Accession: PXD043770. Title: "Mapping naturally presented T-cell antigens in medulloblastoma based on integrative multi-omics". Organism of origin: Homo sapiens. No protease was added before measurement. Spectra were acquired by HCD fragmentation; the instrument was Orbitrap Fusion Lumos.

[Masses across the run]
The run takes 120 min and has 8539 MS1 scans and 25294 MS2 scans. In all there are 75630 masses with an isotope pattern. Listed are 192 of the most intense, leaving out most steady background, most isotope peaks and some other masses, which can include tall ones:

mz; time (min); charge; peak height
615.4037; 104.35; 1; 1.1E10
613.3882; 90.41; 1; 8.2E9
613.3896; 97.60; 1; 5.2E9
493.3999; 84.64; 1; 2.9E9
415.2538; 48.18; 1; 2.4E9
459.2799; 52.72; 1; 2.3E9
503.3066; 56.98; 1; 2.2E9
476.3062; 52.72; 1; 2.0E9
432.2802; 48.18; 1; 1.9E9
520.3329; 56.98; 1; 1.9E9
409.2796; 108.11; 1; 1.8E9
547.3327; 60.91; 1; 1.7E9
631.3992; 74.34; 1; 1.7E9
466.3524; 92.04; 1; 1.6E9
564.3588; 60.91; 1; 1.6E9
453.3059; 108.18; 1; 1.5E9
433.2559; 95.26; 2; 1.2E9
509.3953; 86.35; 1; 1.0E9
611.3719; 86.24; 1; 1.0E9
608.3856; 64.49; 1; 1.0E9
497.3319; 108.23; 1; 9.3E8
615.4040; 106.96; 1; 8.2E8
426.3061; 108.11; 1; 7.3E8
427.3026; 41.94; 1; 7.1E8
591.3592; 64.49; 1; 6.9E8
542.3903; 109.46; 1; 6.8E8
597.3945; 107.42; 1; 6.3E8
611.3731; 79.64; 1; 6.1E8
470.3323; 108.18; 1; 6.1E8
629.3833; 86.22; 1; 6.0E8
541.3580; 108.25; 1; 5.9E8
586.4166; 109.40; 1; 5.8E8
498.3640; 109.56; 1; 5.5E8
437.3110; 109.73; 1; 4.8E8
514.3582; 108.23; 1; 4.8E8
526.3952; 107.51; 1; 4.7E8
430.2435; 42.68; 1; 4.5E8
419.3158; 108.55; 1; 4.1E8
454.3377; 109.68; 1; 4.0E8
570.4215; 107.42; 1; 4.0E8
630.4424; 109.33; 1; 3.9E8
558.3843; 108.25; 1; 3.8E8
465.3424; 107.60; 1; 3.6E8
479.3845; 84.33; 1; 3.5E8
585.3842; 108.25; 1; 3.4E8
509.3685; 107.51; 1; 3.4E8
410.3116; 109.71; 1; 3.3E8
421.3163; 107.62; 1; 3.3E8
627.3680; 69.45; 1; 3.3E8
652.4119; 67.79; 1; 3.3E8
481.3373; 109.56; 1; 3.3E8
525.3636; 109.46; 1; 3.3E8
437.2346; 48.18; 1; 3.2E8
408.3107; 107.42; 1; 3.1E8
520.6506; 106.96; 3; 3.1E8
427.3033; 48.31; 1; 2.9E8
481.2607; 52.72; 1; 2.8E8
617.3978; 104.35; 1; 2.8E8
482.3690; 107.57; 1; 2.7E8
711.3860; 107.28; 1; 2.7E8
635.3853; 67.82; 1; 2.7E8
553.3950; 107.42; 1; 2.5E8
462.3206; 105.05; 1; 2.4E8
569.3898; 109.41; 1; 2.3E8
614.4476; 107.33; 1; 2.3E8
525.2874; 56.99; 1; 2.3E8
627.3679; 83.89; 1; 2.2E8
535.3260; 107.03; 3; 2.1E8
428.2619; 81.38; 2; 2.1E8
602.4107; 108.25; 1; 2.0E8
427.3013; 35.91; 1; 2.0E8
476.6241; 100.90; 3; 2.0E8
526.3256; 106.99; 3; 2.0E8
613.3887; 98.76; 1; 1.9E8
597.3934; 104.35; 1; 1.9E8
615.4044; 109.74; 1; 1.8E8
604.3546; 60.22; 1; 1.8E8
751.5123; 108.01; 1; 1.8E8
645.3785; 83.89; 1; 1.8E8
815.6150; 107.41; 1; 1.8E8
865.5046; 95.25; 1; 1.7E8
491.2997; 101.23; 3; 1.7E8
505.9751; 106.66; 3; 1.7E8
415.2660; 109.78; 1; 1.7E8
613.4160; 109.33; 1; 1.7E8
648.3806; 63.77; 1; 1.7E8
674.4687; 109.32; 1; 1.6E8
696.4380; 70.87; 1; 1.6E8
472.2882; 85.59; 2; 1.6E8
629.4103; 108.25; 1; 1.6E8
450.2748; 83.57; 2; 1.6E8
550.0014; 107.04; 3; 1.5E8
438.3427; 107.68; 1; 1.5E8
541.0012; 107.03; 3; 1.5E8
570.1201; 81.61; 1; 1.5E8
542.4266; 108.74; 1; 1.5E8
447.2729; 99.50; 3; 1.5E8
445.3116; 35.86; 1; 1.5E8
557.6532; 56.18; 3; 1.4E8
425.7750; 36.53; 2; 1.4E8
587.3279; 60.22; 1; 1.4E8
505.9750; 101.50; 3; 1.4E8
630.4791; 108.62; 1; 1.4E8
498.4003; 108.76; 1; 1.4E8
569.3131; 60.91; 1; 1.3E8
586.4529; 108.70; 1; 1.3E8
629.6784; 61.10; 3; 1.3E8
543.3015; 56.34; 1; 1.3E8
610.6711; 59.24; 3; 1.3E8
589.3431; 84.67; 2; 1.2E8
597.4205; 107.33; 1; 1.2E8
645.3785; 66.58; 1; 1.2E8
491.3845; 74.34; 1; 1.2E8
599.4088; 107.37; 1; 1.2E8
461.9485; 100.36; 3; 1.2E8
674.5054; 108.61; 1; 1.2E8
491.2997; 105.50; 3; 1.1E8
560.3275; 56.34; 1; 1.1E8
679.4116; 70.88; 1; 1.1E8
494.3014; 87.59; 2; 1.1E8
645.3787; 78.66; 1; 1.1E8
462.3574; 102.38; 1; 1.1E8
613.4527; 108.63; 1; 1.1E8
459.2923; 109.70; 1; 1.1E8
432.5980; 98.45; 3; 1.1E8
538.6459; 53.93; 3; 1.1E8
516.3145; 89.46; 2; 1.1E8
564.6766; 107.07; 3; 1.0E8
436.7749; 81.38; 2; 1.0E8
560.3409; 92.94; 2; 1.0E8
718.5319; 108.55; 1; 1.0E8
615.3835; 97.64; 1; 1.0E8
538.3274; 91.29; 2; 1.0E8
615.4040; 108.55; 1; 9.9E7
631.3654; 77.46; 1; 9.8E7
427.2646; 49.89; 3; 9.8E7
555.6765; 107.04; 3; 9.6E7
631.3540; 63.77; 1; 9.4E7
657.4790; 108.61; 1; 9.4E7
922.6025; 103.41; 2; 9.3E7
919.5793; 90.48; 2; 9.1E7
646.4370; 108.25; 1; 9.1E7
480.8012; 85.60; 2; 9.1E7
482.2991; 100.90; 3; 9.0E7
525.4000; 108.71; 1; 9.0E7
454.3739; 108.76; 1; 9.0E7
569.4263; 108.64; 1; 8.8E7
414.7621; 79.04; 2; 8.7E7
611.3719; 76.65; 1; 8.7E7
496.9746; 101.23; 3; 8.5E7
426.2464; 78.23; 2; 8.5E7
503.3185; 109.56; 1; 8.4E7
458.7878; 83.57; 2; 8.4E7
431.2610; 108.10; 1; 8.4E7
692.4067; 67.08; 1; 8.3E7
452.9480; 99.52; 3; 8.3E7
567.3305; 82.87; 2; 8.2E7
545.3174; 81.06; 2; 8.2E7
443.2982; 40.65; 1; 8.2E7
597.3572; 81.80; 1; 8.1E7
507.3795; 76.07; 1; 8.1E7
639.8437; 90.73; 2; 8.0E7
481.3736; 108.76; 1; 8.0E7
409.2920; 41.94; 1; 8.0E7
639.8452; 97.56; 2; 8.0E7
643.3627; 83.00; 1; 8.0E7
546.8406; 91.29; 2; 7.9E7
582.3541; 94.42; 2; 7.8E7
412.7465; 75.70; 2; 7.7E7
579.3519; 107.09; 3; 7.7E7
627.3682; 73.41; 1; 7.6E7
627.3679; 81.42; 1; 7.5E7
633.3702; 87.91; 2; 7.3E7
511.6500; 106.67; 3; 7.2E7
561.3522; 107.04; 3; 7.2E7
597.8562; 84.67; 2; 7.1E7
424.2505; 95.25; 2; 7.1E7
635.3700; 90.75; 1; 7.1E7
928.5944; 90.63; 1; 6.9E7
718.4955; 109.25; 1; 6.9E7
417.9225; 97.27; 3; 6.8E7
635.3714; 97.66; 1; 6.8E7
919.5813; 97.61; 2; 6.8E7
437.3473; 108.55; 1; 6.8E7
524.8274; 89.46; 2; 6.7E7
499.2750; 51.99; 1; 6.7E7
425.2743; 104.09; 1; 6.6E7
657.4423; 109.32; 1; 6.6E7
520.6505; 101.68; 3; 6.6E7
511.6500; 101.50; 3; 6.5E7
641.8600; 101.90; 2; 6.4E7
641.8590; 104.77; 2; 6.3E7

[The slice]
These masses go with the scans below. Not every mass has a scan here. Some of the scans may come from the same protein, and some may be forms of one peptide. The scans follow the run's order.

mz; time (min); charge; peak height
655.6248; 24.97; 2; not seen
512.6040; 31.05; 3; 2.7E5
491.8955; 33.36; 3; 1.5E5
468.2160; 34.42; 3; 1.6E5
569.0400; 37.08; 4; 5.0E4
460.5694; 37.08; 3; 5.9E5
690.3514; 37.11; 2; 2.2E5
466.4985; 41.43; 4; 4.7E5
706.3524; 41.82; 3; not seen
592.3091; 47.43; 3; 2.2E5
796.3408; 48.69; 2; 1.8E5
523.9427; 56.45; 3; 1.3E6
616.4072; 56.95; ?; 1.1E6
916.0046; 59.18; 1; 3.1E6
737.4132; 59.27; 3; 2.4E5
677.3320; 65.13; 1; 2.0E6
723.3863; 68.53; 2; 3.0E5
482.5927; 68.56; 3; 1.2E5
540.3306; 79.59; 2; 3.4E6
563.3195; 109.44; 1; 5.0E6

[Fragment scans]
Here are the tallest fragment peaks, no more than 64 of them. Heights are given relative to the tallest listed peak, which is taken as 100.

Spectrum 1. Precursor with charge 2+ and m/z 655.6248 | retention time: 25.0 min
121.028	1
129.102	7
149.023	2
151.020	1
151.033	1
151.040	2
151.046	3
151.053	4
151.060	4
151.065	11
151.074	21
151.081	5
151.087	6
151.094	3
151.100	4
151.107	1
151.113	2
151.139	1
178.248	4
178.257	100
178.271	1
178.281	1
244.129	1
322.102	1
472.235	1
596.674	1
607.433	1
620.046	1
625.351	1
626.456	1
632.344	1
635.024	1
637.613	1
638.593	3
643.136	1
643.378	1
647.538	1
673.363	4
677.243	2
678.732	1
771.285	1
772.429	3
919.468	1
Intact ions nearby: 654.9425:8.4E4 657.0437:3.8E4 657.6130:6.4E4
Peak assignments: no ion series assigned
Best match: unknown

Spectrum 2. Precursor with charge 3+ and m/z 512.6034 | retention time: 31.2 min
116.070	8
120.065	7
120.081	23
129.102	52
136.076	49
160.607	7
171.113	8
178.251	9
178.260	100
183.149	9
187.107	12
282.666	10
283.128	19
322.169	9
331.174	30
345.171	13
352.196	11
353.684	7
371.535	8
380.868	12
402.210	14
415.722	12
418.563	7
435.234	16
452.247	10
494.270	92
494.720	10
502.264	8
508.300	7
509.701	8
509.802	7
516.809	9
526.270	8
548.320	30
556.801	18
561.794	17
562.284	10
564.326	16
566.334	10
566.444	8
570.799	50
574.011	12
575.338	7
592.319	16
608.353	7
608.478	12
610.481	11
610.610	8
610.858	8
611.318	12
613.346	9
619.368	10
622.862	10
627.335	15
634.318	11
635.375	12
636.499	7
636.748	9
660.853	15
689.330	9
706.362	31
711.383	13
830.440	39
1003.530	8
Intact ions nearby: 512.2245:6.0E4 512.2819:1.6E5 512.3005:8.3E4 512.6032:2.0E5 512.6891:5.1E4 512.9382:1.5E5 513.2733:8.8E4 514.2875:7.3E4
Peak assignments:
120.065  y1+ +T
283.128  y2+ +Y
634.318  y5+ +THI
830.440  y7+ +PV
415.722  y7++
592.319  b5+
706.362  b6+ +N
353.684  b6++
402.210  b7++ +P
1003.530  b9+ +VT
502.264  b9++
570.799  b10++ +H
627.335  b11++ +I
689.330  b6-NH3+
345.171  b6-NH3++
561.794  b10-H2O++
562.284  b10-NH3++
564.326  a5+
352.196  int. THI
435.234  int. PVTH
548.320  int. PVTHI
711.383  int. PVTHIY
136.076  imm. Y
Best match: RKGSYNPVTHIYT
Reliability: 99%
Not ruled out: none in contention

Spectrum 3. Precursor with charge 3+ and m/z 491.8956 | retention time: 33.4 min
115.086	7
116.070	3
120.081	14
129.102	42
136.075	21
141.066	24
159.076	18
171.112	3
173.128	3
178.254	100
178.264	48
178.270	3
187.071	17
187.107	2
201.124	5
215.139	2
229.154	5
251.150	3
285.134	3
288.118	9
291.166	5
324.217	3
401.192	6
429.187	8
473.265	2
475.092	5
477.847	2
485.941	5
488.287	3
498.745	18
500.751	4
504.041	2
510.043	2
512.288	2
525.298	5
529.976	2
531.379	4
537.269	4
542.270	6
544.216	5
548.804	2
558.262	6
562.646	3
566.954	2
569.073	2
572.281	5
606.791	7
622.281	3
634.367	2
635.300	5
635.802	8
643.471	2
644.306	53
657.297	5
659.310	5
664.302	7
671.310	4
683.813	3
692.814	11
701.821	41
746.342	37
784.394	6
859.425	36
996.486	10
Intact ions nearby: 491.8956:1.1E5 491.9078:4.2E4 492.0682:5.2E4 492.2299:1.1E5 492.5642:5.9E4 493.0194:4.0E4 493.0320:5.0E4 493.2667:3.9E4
Peak assignments:
288.118  y3+ +PDG
558.262  y5+ +RN
659.310  y6+ +T
746.342  y7+ +S
859.425  y8+ +L
996.486  y9+ +H
498.745  y9++
572.281  y10++ +F
644.306  y12++ +GS
701.821  y13++ +D
187.071  b2+ +AD
606.791  y11-H2O++
635.300  y12-H2O++
692.814  y13-H2O++
159.076  a2+
173.128  int. LS-CO
201.124  int. LS
251.150  int. HL
285.134  int. FH
429.187  int. GSFH
120.081  imm. F
Best match: ADGSFHLSTRNPDG
Reliability: 99%
Not ruled out: none in contention

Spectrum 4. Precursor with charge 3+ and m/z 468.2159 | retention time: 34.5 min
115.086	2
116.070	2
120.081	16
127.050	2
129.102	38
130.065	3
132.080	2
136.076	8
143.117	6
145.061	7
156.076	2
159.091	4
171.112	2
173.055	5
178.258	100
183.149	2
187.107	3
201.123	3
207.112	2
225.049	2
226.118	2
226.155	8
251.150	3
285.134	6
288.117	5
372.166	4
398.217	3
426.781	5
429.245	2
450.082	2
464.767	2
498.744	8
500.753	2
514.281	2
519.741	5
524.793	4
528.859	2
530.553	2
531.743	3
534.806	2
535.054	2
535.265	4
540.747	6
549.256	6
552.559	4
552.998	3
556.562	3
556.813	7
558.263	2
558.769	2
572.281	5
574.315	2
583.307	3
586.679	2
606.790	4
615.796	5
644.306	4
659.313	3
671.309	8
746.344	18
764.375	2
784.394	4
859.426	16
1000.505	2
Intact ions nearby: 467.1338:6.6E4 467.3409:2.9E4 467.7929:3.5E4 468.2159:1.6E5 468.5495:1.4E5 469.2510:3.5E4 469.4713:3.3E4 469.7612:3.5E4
Compared with scan 3, the neutral mass is about 71.04 Da lighter. The peaks in common include that scan's y3+, y5+, y6+, y7+, y8+, y9++, y10++ and y12++.
Peak assignments:
288.117  y3+ +PDG
558.263  y5+ +RN
659.313  y6+ +T
746.344  y7+ +S
859.426  y8+ +L
498.744  y9++ +H
572.281  y10++ +F
615.796  y11++ +S
644.306  y12++ +G
173.055  b2+ +DG
606.790  b11++
549.256  b10-H2O++
145.061  a2+
372.166  int. SFH
398.217  int. FHL
120.081  imm. F
Best match: DGSFHLSTRNPDG
Reliability: 99%
Not ruled out: none in contention

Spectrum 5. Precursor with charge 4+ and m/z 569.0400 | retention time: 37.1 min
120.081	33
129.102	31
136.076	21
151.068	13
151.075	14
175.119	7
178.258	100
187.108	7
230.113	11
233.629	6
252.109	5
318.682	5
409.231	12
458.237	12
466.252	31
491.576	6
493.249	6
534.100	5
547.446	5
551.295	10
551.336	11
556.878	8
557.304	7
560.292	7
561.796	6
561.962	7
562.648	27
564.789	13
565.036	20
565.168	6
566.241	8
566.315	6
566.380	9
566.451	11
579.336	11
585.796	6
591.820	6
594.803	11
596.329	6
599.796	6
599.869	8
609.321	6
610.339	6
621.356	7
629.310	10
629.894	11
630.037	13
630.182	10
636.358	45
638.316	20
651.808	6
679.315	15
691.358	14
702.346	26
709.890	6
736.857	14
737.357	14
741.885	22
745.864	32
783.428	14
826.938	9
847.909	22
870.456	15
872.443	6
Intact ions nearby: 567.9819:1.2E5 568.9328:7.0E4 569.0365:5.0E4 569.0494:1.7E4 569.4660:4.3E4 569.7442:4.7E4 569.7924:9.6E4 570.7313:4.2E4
Peak assignments:
175.119  y1+ +R
409.231  y3+ +PH
466.252  y4+ +G
233.629  y4++
579.336  y5+ +L
636.358  y6+ +G
318.682  y6++
783.428  y7+ +F
870.456  y8+ +S
458.237  b4+
594.803  b11++
638.316  b12++ +S
702.346  b13++ +Q
745.864  b14++ +S
847.909  b16++ +FG
120.081  b2-NH3++
585.796  b11-H2O++
629.310  b12-H2O++
736.857  b14-H2O++
737.357  b14-NH3++
564.789  p-NH3++++
187.108  int. VS
565.036  p-NH3++++ 13C
Best match: RVSDSRLEASSSQSFGLGPHR
Reliability: 99%
Not ruled out: none in contention

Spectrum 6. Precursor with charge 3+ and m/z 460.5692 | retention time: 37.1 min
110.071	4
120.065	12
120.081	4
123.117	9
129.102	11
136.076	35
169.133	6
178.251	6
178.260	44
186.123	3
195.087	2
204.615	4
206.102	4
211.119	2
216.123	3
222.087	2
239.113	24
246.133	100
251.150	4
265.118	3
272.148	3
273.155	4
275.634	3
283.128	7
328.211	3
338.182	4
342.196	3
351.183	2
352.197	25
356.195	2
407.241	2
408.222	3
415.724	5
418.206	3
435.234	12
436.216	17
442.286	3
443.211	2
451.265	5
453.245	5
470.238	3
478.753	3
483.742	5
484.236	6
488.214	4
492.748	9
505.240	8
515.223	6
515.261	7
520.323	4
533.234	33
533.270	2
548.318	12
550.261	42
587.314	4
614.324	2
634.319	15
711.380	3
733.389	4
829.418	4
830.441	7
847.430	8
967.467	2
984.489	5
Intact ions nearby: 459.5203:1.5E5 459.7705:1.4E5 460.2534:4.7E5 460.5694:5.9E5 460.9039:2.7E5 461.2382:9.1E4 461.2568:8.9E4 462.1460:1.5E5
Against scan 2, this peptide measures about 156.10 Da lighter. Recurring here: that scan's y1+, y2+, y5+, y7+ and y7++. Shifted by that mass, divided by the ion's charge: scan 2's b5+ to 436.216 (b4+ here), b6+ to 550.261 (b5+ here), b6++ to 275.634 (b5++ here), b9+ to 847.430 (b8+ here), b10++ to 492.748 (b9++ here).
Peak assignments:
120.065  y1+ +T
283.128  y2+ +Y
533.270  y4+ +HI
634.319  y5+ +T
733.389  y6+ +V
830.441  y7+ +P
415.724  y7++
186.123  b2+ +KG
273.155  b3+ +S
436.216  b4+ +Y
550.261  b5+ +N
275.634  b5++
847.430  b8+ +PVT
984.489  b9+ +H
492.748  b9++
265.118  y2-H2O+
515.261  y4-H2O+
418.206  b4-H2O+
533.234  b5-NH3+
829.418  b8-H2O+
967.467  b9-NH3+
483.742  b9-H2O++
484.236  b9-NH3++
408.222  a4+
211.119  int. TH-CO
239.113  int. TH
251.150  int. HI
338.182  int. VTH
352.197  int. THI
435.234  int. PVTH
451.265  int. VTHI
548.318  int. PVTHI
711.380  int. PVTHIY
110.071  imm. H
136.076  imm. Y
Best match: KGSYNPVTHIYT
Reliability: 99%
Not ruled out: none in contention

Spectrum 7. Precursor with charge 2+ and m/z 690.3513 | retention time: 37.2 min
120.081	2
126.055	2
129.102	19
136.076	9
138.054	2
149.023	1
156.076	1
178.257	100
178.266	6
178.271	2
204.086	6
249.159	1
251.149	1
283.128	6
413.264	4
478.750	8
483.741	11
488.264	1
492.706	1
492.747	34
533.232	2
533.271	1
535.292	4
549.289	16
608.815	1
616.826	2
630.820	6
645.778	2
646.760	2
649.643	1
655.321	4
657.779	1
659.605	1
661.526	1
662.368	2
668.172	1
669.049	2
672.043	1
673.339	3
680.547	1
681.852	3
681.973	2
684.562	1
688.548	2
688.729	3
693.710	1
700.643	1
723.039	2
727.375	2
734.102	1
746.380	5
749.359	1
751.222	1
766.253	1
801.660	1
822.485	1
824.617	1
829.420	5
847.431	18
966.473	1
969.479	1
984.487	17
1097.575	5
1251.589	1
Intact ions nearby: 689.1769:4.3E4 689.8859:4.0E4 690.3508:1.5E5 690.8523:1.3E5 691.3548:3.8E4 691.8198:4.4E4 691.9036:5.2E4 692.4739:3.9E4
The same neutral mass as scan 6, at another charge and at about the same time. Shared peaks include scan 6's b8+, b9+, b9++, y2+ and y4+.
Peak assignments:
283.128  y2+ +YT
533.271  y4+ +HI
1251.589  y11+
746.380  b7+
847.431  b8+ +T
984.487  b9+ +H
492.747  b9++
1097.575  b10+ +I
549.289  b10++
630.820  b11++ +Y
533.232  b5-NH3+
829.420  b8-H2O+
966.473  b9-H2O+
483.741  b9-H2O++
136.076  imm. Y
Best match: KGSYNPVTHIYT
Reliability: 99%
Not ruled out: none in contention

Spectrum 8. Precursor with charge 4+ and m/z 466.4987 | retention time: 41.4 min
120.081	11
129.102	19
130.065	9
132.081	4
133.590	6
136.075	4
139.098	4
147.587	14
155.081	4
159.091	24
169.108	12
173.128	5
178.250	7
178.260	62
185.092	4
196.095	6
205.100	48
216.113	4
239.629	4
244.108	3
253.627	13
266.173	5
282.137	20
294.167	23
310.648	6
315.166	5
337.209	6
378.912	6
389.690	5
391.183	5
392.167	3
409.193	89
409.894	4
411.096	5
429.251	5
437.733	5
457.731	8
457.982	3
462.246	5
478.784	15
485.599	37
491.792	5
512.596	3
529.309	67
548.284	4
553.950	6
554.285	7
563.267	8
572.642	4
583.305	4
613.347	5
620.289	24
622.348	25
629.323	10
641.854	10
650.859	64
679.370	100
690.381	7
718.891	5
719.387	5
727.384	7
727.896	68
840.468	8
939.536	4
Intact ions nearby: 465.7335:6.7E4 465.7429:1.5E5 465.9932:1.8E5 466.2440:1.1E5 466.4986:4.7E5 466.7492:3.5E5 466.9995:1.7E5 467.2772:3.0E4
Peak assignments:
429.251  y7++
478.784  y8++ +V
529.309  y9++ +T
622.348  y10++ +W
650.859  y11++ +G
679.370  y12++ +G
727.896  y13++ +P
485.599  y13+++
294.167  b2+ +RH
147.587  b2++
409.193  b3+ +D
205.100  b3++
253.627  b4++ +P
563.267  b5+ +G
282.137  b5++
620.289  b6+ +G
310.648  b6++
727.384  y6-NH3+
840.468  y7-NH3+
939.536  y8-NH3+
613.347  y10-H2O++
641.854  y11-H2O++
718.891  y13-H2O++
719.387  y13-NH3++
391.183  b3-H2O+
392.167  b3-NH3+
196.095  b3-H2O++
266.173  a2+
462.246  p-NH3++++
155.081  int. PG
216.113  int. GW-CO
244.108  int. GW
159.091  imm. W
Best match: RHDPGGWTVIQRRLDG
Reliability: 99%
Not ruled out: none in contention

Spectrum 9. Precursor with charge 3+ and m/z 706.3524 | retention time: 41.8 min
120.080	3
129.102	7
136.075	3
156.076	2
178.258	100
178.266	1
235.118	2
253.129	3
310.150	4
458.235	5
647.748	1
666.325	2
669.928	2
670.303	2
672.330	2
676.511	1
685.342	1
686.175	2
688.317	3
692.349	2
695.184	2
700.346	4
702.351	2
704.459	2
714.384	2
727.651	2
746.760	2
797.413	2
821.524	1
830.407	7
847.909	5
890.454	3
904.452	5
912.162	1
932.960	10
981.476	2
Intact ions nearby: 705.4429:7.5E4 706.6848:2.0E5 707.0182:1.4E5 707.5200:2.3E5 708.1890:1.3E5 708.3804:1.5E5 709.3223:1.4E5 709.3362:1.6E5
Relative to scan 5, this peptide measures about 156.10 Da lighter. Shared peaks include scan 5's b4+, b13++ and b16++. Shifted by that mass: that scan's y3+ to 253.129 (y2+ here), y4+ to 310.150 (y3+ here).
Peak assignments:
156.076  y1+ +H
253.129  y2+ +P
310.150  y3+ +G
830.407  y16++
458.235  b4+
702.351  b13++
847.909  b16++ +SFG
904.452  b17++ +L
932.960  b18++ +G
981.476  b19++ +P
235.118  y2-H2O+
120.080  b2-NH3++
700.346  p-H2O+++
Best match: RVSDSRLEASSSQSFGLGPH
Reliability: 90%
Not ruled out: none in contention

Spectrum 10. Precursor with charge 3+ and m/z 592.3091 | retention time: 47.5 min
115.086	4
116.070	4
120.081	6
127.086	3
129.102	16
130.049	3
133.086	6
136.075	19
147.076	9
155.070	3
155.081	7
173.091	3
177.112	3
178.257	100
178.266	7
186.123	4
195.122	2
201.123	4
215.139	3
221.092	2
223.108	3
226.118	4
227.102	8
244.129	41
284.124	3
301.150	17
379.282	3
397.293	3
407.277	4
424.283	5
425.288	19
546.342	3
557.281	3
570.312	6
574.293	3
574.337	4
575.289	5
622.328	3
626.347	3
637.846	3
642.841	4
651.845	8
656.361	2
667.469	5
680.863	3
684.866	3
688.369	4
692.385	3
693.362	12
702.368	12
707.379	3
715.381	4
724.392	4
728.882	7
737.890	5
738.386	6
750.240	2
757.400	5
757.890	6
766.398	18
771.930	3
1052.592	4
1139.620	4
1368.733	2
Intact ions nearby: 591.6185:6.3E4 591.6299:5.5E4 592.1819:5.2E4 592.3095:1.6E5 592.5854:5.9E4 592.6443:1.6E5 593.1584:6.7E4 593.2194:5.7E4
Peak assignments:
147.076  y1+ +Q
244.129  y2+ +P
301.150  y3+ +G
221.092  b2+ +YG
1052.592  b9+
1139.620  b10+ +S
570.312  b10++
651.845  b11++ +Y
702.368  b12++ +T
737.890  b13++ +A
766.398  b14++ +G
130.049  y1-NH3+
226.118  y2-H2O+
227.102  y2-NH3+
284.124  y3-NH3+
642.841  b11-H2O++
693.362  b12-H2O++
728.882  b13-H2O++
757.890  b14-NH3++
127.086  int. GP-CO
155.081  int. GP
173.091  int. TA
186.123  int. GK
201.123  int. LS
215.139  int. TL
136.075  imm. Y
738.386  b13++ 13C
Best match: YGGKLRYTLSYTAGPQ
Reliability: 99%
Not ruled out: none in contention

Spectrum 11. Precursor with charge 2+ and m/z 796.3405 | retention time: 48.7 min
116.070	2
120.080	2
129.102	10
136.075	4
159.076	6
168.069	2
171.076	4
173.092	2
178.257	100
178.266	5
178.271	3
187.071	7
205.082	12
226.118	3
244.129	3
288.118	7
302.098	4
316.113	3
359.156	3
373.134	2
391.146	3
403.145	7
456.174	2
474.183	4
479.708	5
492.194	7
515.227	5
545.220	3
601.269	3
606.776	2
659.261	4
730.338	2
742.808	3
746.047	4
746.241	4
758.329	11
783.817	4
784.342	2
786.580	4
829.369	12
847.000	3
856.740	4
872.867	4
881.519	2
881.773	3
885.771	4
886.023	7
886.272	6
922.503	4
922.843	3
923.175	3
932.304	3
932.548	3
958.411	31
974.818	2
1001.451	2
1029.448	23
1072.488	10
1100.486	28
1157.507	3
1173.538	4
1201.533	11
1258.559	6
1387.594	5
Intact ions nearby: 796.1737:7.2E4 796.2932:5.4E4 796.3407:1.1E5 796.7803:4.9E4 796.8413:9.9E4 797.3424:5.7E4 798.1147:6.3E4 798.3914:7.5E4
Peak assignments:
205.082  y2+ +DA
391.146  y4+ +GE
492.194  y5+ +T
659.261  b5+
758.329  b6+ +V
829.369  b7+ +A
958.411  b8+ +E
479.708  b8++
1029.448  b9+ +A
515.227  b9++
1100.486  b10+ +A
1201.533  b11+ +T
601.269  b11++
1258.559  b12+ +G
1387.594  b13+ +E
187.071  y2-H2O+
316.113  y3-H2O+
373.134  y4-H2O+
474.183  y5-H2O+
545.220  y6-H2O+
742.808  b14-H2O++
730.338  a6+
1001.451  a9+
1072.488  a10+
1173.538  a11+
159.076  int. TG
173.092  int. AT
226.118  int. AAT-H2O
244.129  int. AAT
288.118  int. TGE
302.098  int. GED
359.156  int. ATGE
403.145  int. TGED
Best match: [+42.0106]-SDEREVAEAATGEDA
Reliability: 99%
Not ruled out: none in contention

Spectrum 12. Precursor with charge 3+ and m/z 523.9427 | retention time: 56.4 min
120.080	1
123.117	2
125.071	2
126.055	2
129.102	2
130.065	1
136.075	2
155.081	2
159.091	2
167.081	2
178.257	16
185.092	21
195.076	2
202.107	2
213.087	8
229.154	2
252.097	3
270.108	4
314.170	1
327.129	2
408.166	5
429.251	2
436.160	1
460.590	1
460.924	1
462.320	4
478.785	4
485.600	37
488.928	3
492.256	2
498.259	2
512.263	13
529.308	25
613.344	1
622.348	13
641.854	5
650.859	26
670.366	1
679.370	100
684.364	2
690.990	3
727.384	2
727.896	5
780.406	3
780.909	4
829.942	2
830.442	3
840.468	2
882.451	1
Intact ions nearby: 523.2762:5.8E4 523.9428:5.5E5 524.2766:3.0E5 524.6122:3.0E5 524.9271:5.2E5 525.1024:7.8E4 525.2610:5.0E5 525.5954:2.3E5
Compared with scan 8, the neutral mass is about 293.16 Da lighter. Shared peaks include scan 8's y7++, y8++, y9++, y10++, y11++, y12++, y13++ and y13+++. Shifted by that mass: scan 8's b5+ to 270.108 (b3+ here), b6+ to 327.129 (b4+ here).
Peak assignments:
429.251  y7++
478.785  y8++ +V
529.308  y9++ +T
622.348  y10++ +W
650.859  y11++ +G
679.370  y12++ +G
727.896  y13++ +P
485.600  y13+++
213.087  b2+ +DP
270.108  b3+ +G
327.129  b4+ +G
727.384  y6-NH3+
840.468  y7-NH3+
613.344  y10-H2O++
641.854  y11-H2O++
670.366  y12-H2O++
195.076  b2-H2O+
252.097  b3-H2O+
185.092  a2+
155.081  int. PG
159.091  imm. W
Best match: DPGGWTVIQRRLDG
Reliability: 99%
Not ruled out: none in contention

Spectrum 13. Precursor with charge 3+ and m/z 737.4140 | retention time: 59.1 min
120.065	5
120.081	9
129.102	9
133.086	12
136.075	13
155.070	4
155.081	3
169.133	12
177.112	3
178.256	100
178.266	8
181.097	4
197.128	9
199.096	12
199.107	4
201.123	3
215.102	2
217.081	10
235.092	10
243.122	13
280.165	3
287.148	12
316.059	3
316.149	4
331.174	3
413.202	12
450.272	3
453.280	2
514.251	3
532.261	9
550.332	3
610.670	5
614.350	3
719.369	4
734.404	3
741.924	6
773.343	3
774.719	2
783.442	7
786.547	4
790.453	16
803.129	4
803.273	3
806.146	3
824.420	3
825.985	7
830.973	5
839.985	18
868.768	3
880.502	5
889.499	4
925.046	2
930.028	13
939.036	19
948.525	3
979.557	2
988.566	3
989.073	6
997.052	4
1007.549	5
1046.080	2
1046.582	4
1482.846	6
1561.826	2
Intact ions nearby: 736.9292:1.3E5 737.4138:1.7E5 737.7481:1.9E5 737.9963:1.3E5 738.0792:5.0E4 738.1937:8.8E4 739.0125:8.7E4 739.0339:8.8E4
Peak assignments:
120.065  y1+ +T
235.092  y2+ +D
532.261  y5+ +PTV
1561.826  y14+
1007.549  y19++
197.128  b2+ +VP
450.272  b5+ +PGV
783.442  b15++
839.985  b16++ +L
939.036  b18++ +PT
988.566  b19++ +V
1046.080  b20++ +D
217.081  y2-H2O+
316.149  y3-H2O+
514.251  y5-H2O+
830.973  b16-H2O++
930.028  b18-H2O++
979.557  b19-H2O++
169.133  a2+
413.202  int. PTVD
453.280  int. PGVAK
550.332  int. PPGVAK
120.081  imm. F
989.073  b19++ 13C
1046.582  b20++ 13C
Best match: VPPGVAKPLFRSTQSLPTVDT
Reliability: 90%
Not ruled out: none in contention

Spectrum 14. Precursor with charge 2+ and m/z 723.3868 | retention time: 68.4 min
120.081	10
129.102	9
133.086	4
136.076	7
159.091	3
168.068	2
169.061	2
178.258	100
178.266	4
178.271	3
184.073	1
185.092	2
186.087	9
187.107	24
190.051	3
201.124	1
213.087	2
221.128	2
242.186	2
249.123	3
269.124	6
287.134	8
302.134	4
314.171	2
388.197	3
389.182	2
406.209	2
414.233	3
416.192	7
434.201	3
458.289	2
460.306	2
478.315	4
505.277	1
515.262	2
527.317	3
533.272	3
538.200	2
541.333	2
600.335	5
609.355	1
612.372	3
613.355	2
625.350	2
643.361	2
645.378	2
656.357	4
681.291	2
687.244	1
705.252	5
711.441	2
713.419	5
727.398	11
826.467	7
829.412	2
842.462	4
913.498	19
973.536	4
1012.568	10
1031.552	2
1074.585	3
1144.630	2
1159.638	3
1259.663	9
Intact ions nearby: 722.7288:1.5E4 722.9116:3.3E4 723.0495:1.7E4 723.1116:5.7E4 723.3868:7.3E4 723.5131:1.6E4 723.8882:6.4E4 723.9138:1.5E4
Peak assignments:
187.107  y2+ +PA
302.134  y3+ +D
600.335  y6+ +KGL
713.419  y7+ +L
842.462  y8+ +E
913.498  y9+ +A
1012.568  y10+ +V
1159.638  y11+ +F
186.087  b2+ +AN
287.134  b3+ +T
434.201  b4+ +F
533.272  b5+ +V
1031.552  b10+
1144.630  b11+ +L
1259.663  b12+ +D
169.061  b2-NH3+
269.124  b3-H2O+
416.192  b4-H2O+
515.262  b5-H2O+
829.412  b8-NH3+
406.209  a4+
505.277  a5+
314.171  int. AEL
414.233  int. KGLD
120.081  imm. F
Best match: ANTFVAELKGLDPA
Reliability: 99%
Not ruled out: none in contention

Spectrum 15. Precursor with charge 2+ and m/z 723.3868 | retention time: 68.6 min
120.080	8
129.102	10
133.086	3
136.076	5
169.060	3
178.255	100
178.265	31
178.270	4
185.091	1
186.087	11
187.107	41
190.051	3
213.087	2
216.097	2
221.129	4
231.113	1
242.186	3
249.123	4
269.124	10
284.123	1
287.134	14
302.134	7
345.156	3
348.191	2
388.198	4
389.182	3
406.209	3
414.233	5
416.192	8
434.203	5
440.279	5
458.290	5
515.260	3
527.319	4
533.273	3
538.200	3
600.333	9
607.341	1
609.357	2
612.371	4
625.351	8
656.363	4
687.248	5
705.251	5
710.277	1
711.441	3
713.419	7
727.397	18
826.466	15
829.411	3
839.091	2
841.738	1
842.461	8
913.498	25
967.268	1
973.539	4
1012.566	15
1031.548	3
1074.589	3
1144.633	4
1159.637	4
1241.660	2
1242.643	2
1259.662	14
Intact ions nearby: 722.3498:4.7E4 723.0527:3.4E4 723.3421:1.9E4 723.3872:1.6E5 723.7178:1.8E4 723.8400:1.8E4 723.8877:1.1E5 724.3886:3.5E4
The same precursor as scan 14 and at about the same time. Shared peaks include scan 14's y2+, y3+, y6+, y7+, y8+, y9+, y10+ and y11+.
Peak assignments:
187.107  y2+ +PA
302.134  y3+ +D
600.333  y6+ +KGL
713.419  y7+ +L
842.461  y8+ +E
913.498  y9+ +A
1012.566  y10+ +V
1159.637  y11+ +F
186.087  b2+ +AN
287.134  b3+ +T
434.203  b4+ +F
533.273  b5+ +V
1031.548  b10+
1144.633  b11+ +L
1259.662  b12+ +D
284.123  y3-H2O+
169.060  b2-NH3+
269.124  b3-H2O+
416.192  b4-H2O+
515.260  b5-H2O+
829.411  b8-NH3+
1241.660  b12-H2O+
1242.643  b12-NH3+
406.209  a4+
185.091  int. DP-CO
213.087  int. DP
216.097  int. NT
221.129  int. TF-CO
231.113  int. TF-H2O
242.186  int. LK
249.123  int. TF
348.191  int. TFV
414.233  int. KGLD
120.080  imm. F
Best match: ANTFVAELKGLDPA
Reliability: 99%
Not ruled out: none in contention

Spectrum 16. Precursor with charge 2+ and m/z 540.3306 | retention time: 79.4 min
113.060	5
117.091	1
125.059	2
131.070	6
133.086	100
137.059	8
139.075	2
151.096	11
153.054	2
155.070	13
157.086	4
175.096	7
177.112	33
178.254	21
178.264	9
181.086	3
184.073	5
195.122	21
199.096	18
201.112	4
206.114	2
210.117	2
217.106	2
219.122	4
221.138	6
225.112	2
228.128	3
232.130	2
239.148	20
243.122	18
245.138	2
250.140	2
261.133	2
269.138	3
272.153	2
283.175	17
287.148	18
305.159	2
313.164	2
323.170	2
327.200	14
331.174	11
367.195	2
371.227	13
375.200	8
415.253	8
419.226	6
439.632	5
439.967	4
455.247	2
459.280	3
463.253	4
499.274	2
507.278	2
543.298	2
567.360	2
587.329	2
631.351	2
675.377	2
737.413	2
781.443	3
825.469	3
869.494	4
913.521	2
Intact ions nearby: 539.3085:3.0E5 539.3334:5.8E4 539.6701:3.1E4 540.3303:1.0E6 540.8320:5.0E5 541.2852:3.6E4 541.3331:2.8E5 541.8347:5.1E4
Peak assignments: no ion series assigned
Best match: unidentified

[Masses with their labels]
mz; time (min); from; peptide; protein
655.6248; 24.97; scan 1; unassigned; -
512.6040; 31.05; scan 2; RKGSYNPVTHIYT; HEXA
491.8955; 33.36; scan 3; ADGSFHLSTRNPDG; HSPG2
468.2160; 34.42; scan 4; DGSFHLSTRNPDG; HSPG2
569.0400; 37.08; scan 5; RVSDSRLEASSSQSFGLGPHR; CPXM1
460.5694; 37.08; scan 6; KGSYNPVTHIYT; HEXA
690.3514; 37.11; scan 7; KGSYNPVTHIYT; HEXA
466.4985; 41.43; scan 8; RHDPGGWTVIQRRLDG; ANGPTL2
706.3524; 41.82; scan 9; RVSDSRLEASSSQSFGLGPH; CPXM1
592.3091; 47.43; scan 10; YGGKLRYTLSYTAGPQ; HSPG2
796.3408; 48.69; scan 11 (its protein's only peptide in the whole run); [+42.0106]-SDEREVAEAATGEDA; VAT1 (rests on one peptide)
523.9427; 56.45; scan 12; DPGGWTVIQRRLDG; ANGPTL2
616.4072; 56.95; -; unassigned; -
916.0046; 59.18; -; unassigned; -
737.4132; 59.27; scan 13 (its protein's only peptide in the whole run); VPPGVAKPLFRSTQSLPTVDT; ERCC1 (rests on one peptide)
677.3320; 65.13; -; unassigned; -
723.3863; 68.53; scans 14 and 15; ANTFVAELKGLDPA; MDH2
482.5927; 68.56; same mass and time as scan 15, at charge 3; ANTFVAELKGLDPA; MDH2
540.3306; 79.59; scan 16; unassigned; -
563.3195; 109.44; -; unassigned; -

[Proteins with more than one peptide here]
- Scans 2, 6 and 7: 2 peptides of Beta-hexosaminidase subunit alpha (HEXA, P06865). These scans cover residues 223-235 of its 529 residues.
- Scans 3, 4 and 10: 3 peptides of Basement membrane-specific heparan sulfate proteoglycan core protein (HSPG2, P98160). These scans cover residues 907-920 and 1411-1426 of its 4391 residues.
- Scans 5 and 9: 2 peptides of Probable carboxypeptidase X1 (CPXM1, Q96SM3). These scans cover residues 124-144 of its 734 residues.
- Scans 8 and 12: 2 peptides of Angiopoietin-related protein 2 (ANGPTL2, Q9UKU9). These scans cover residues 310-325 of its 493 residues.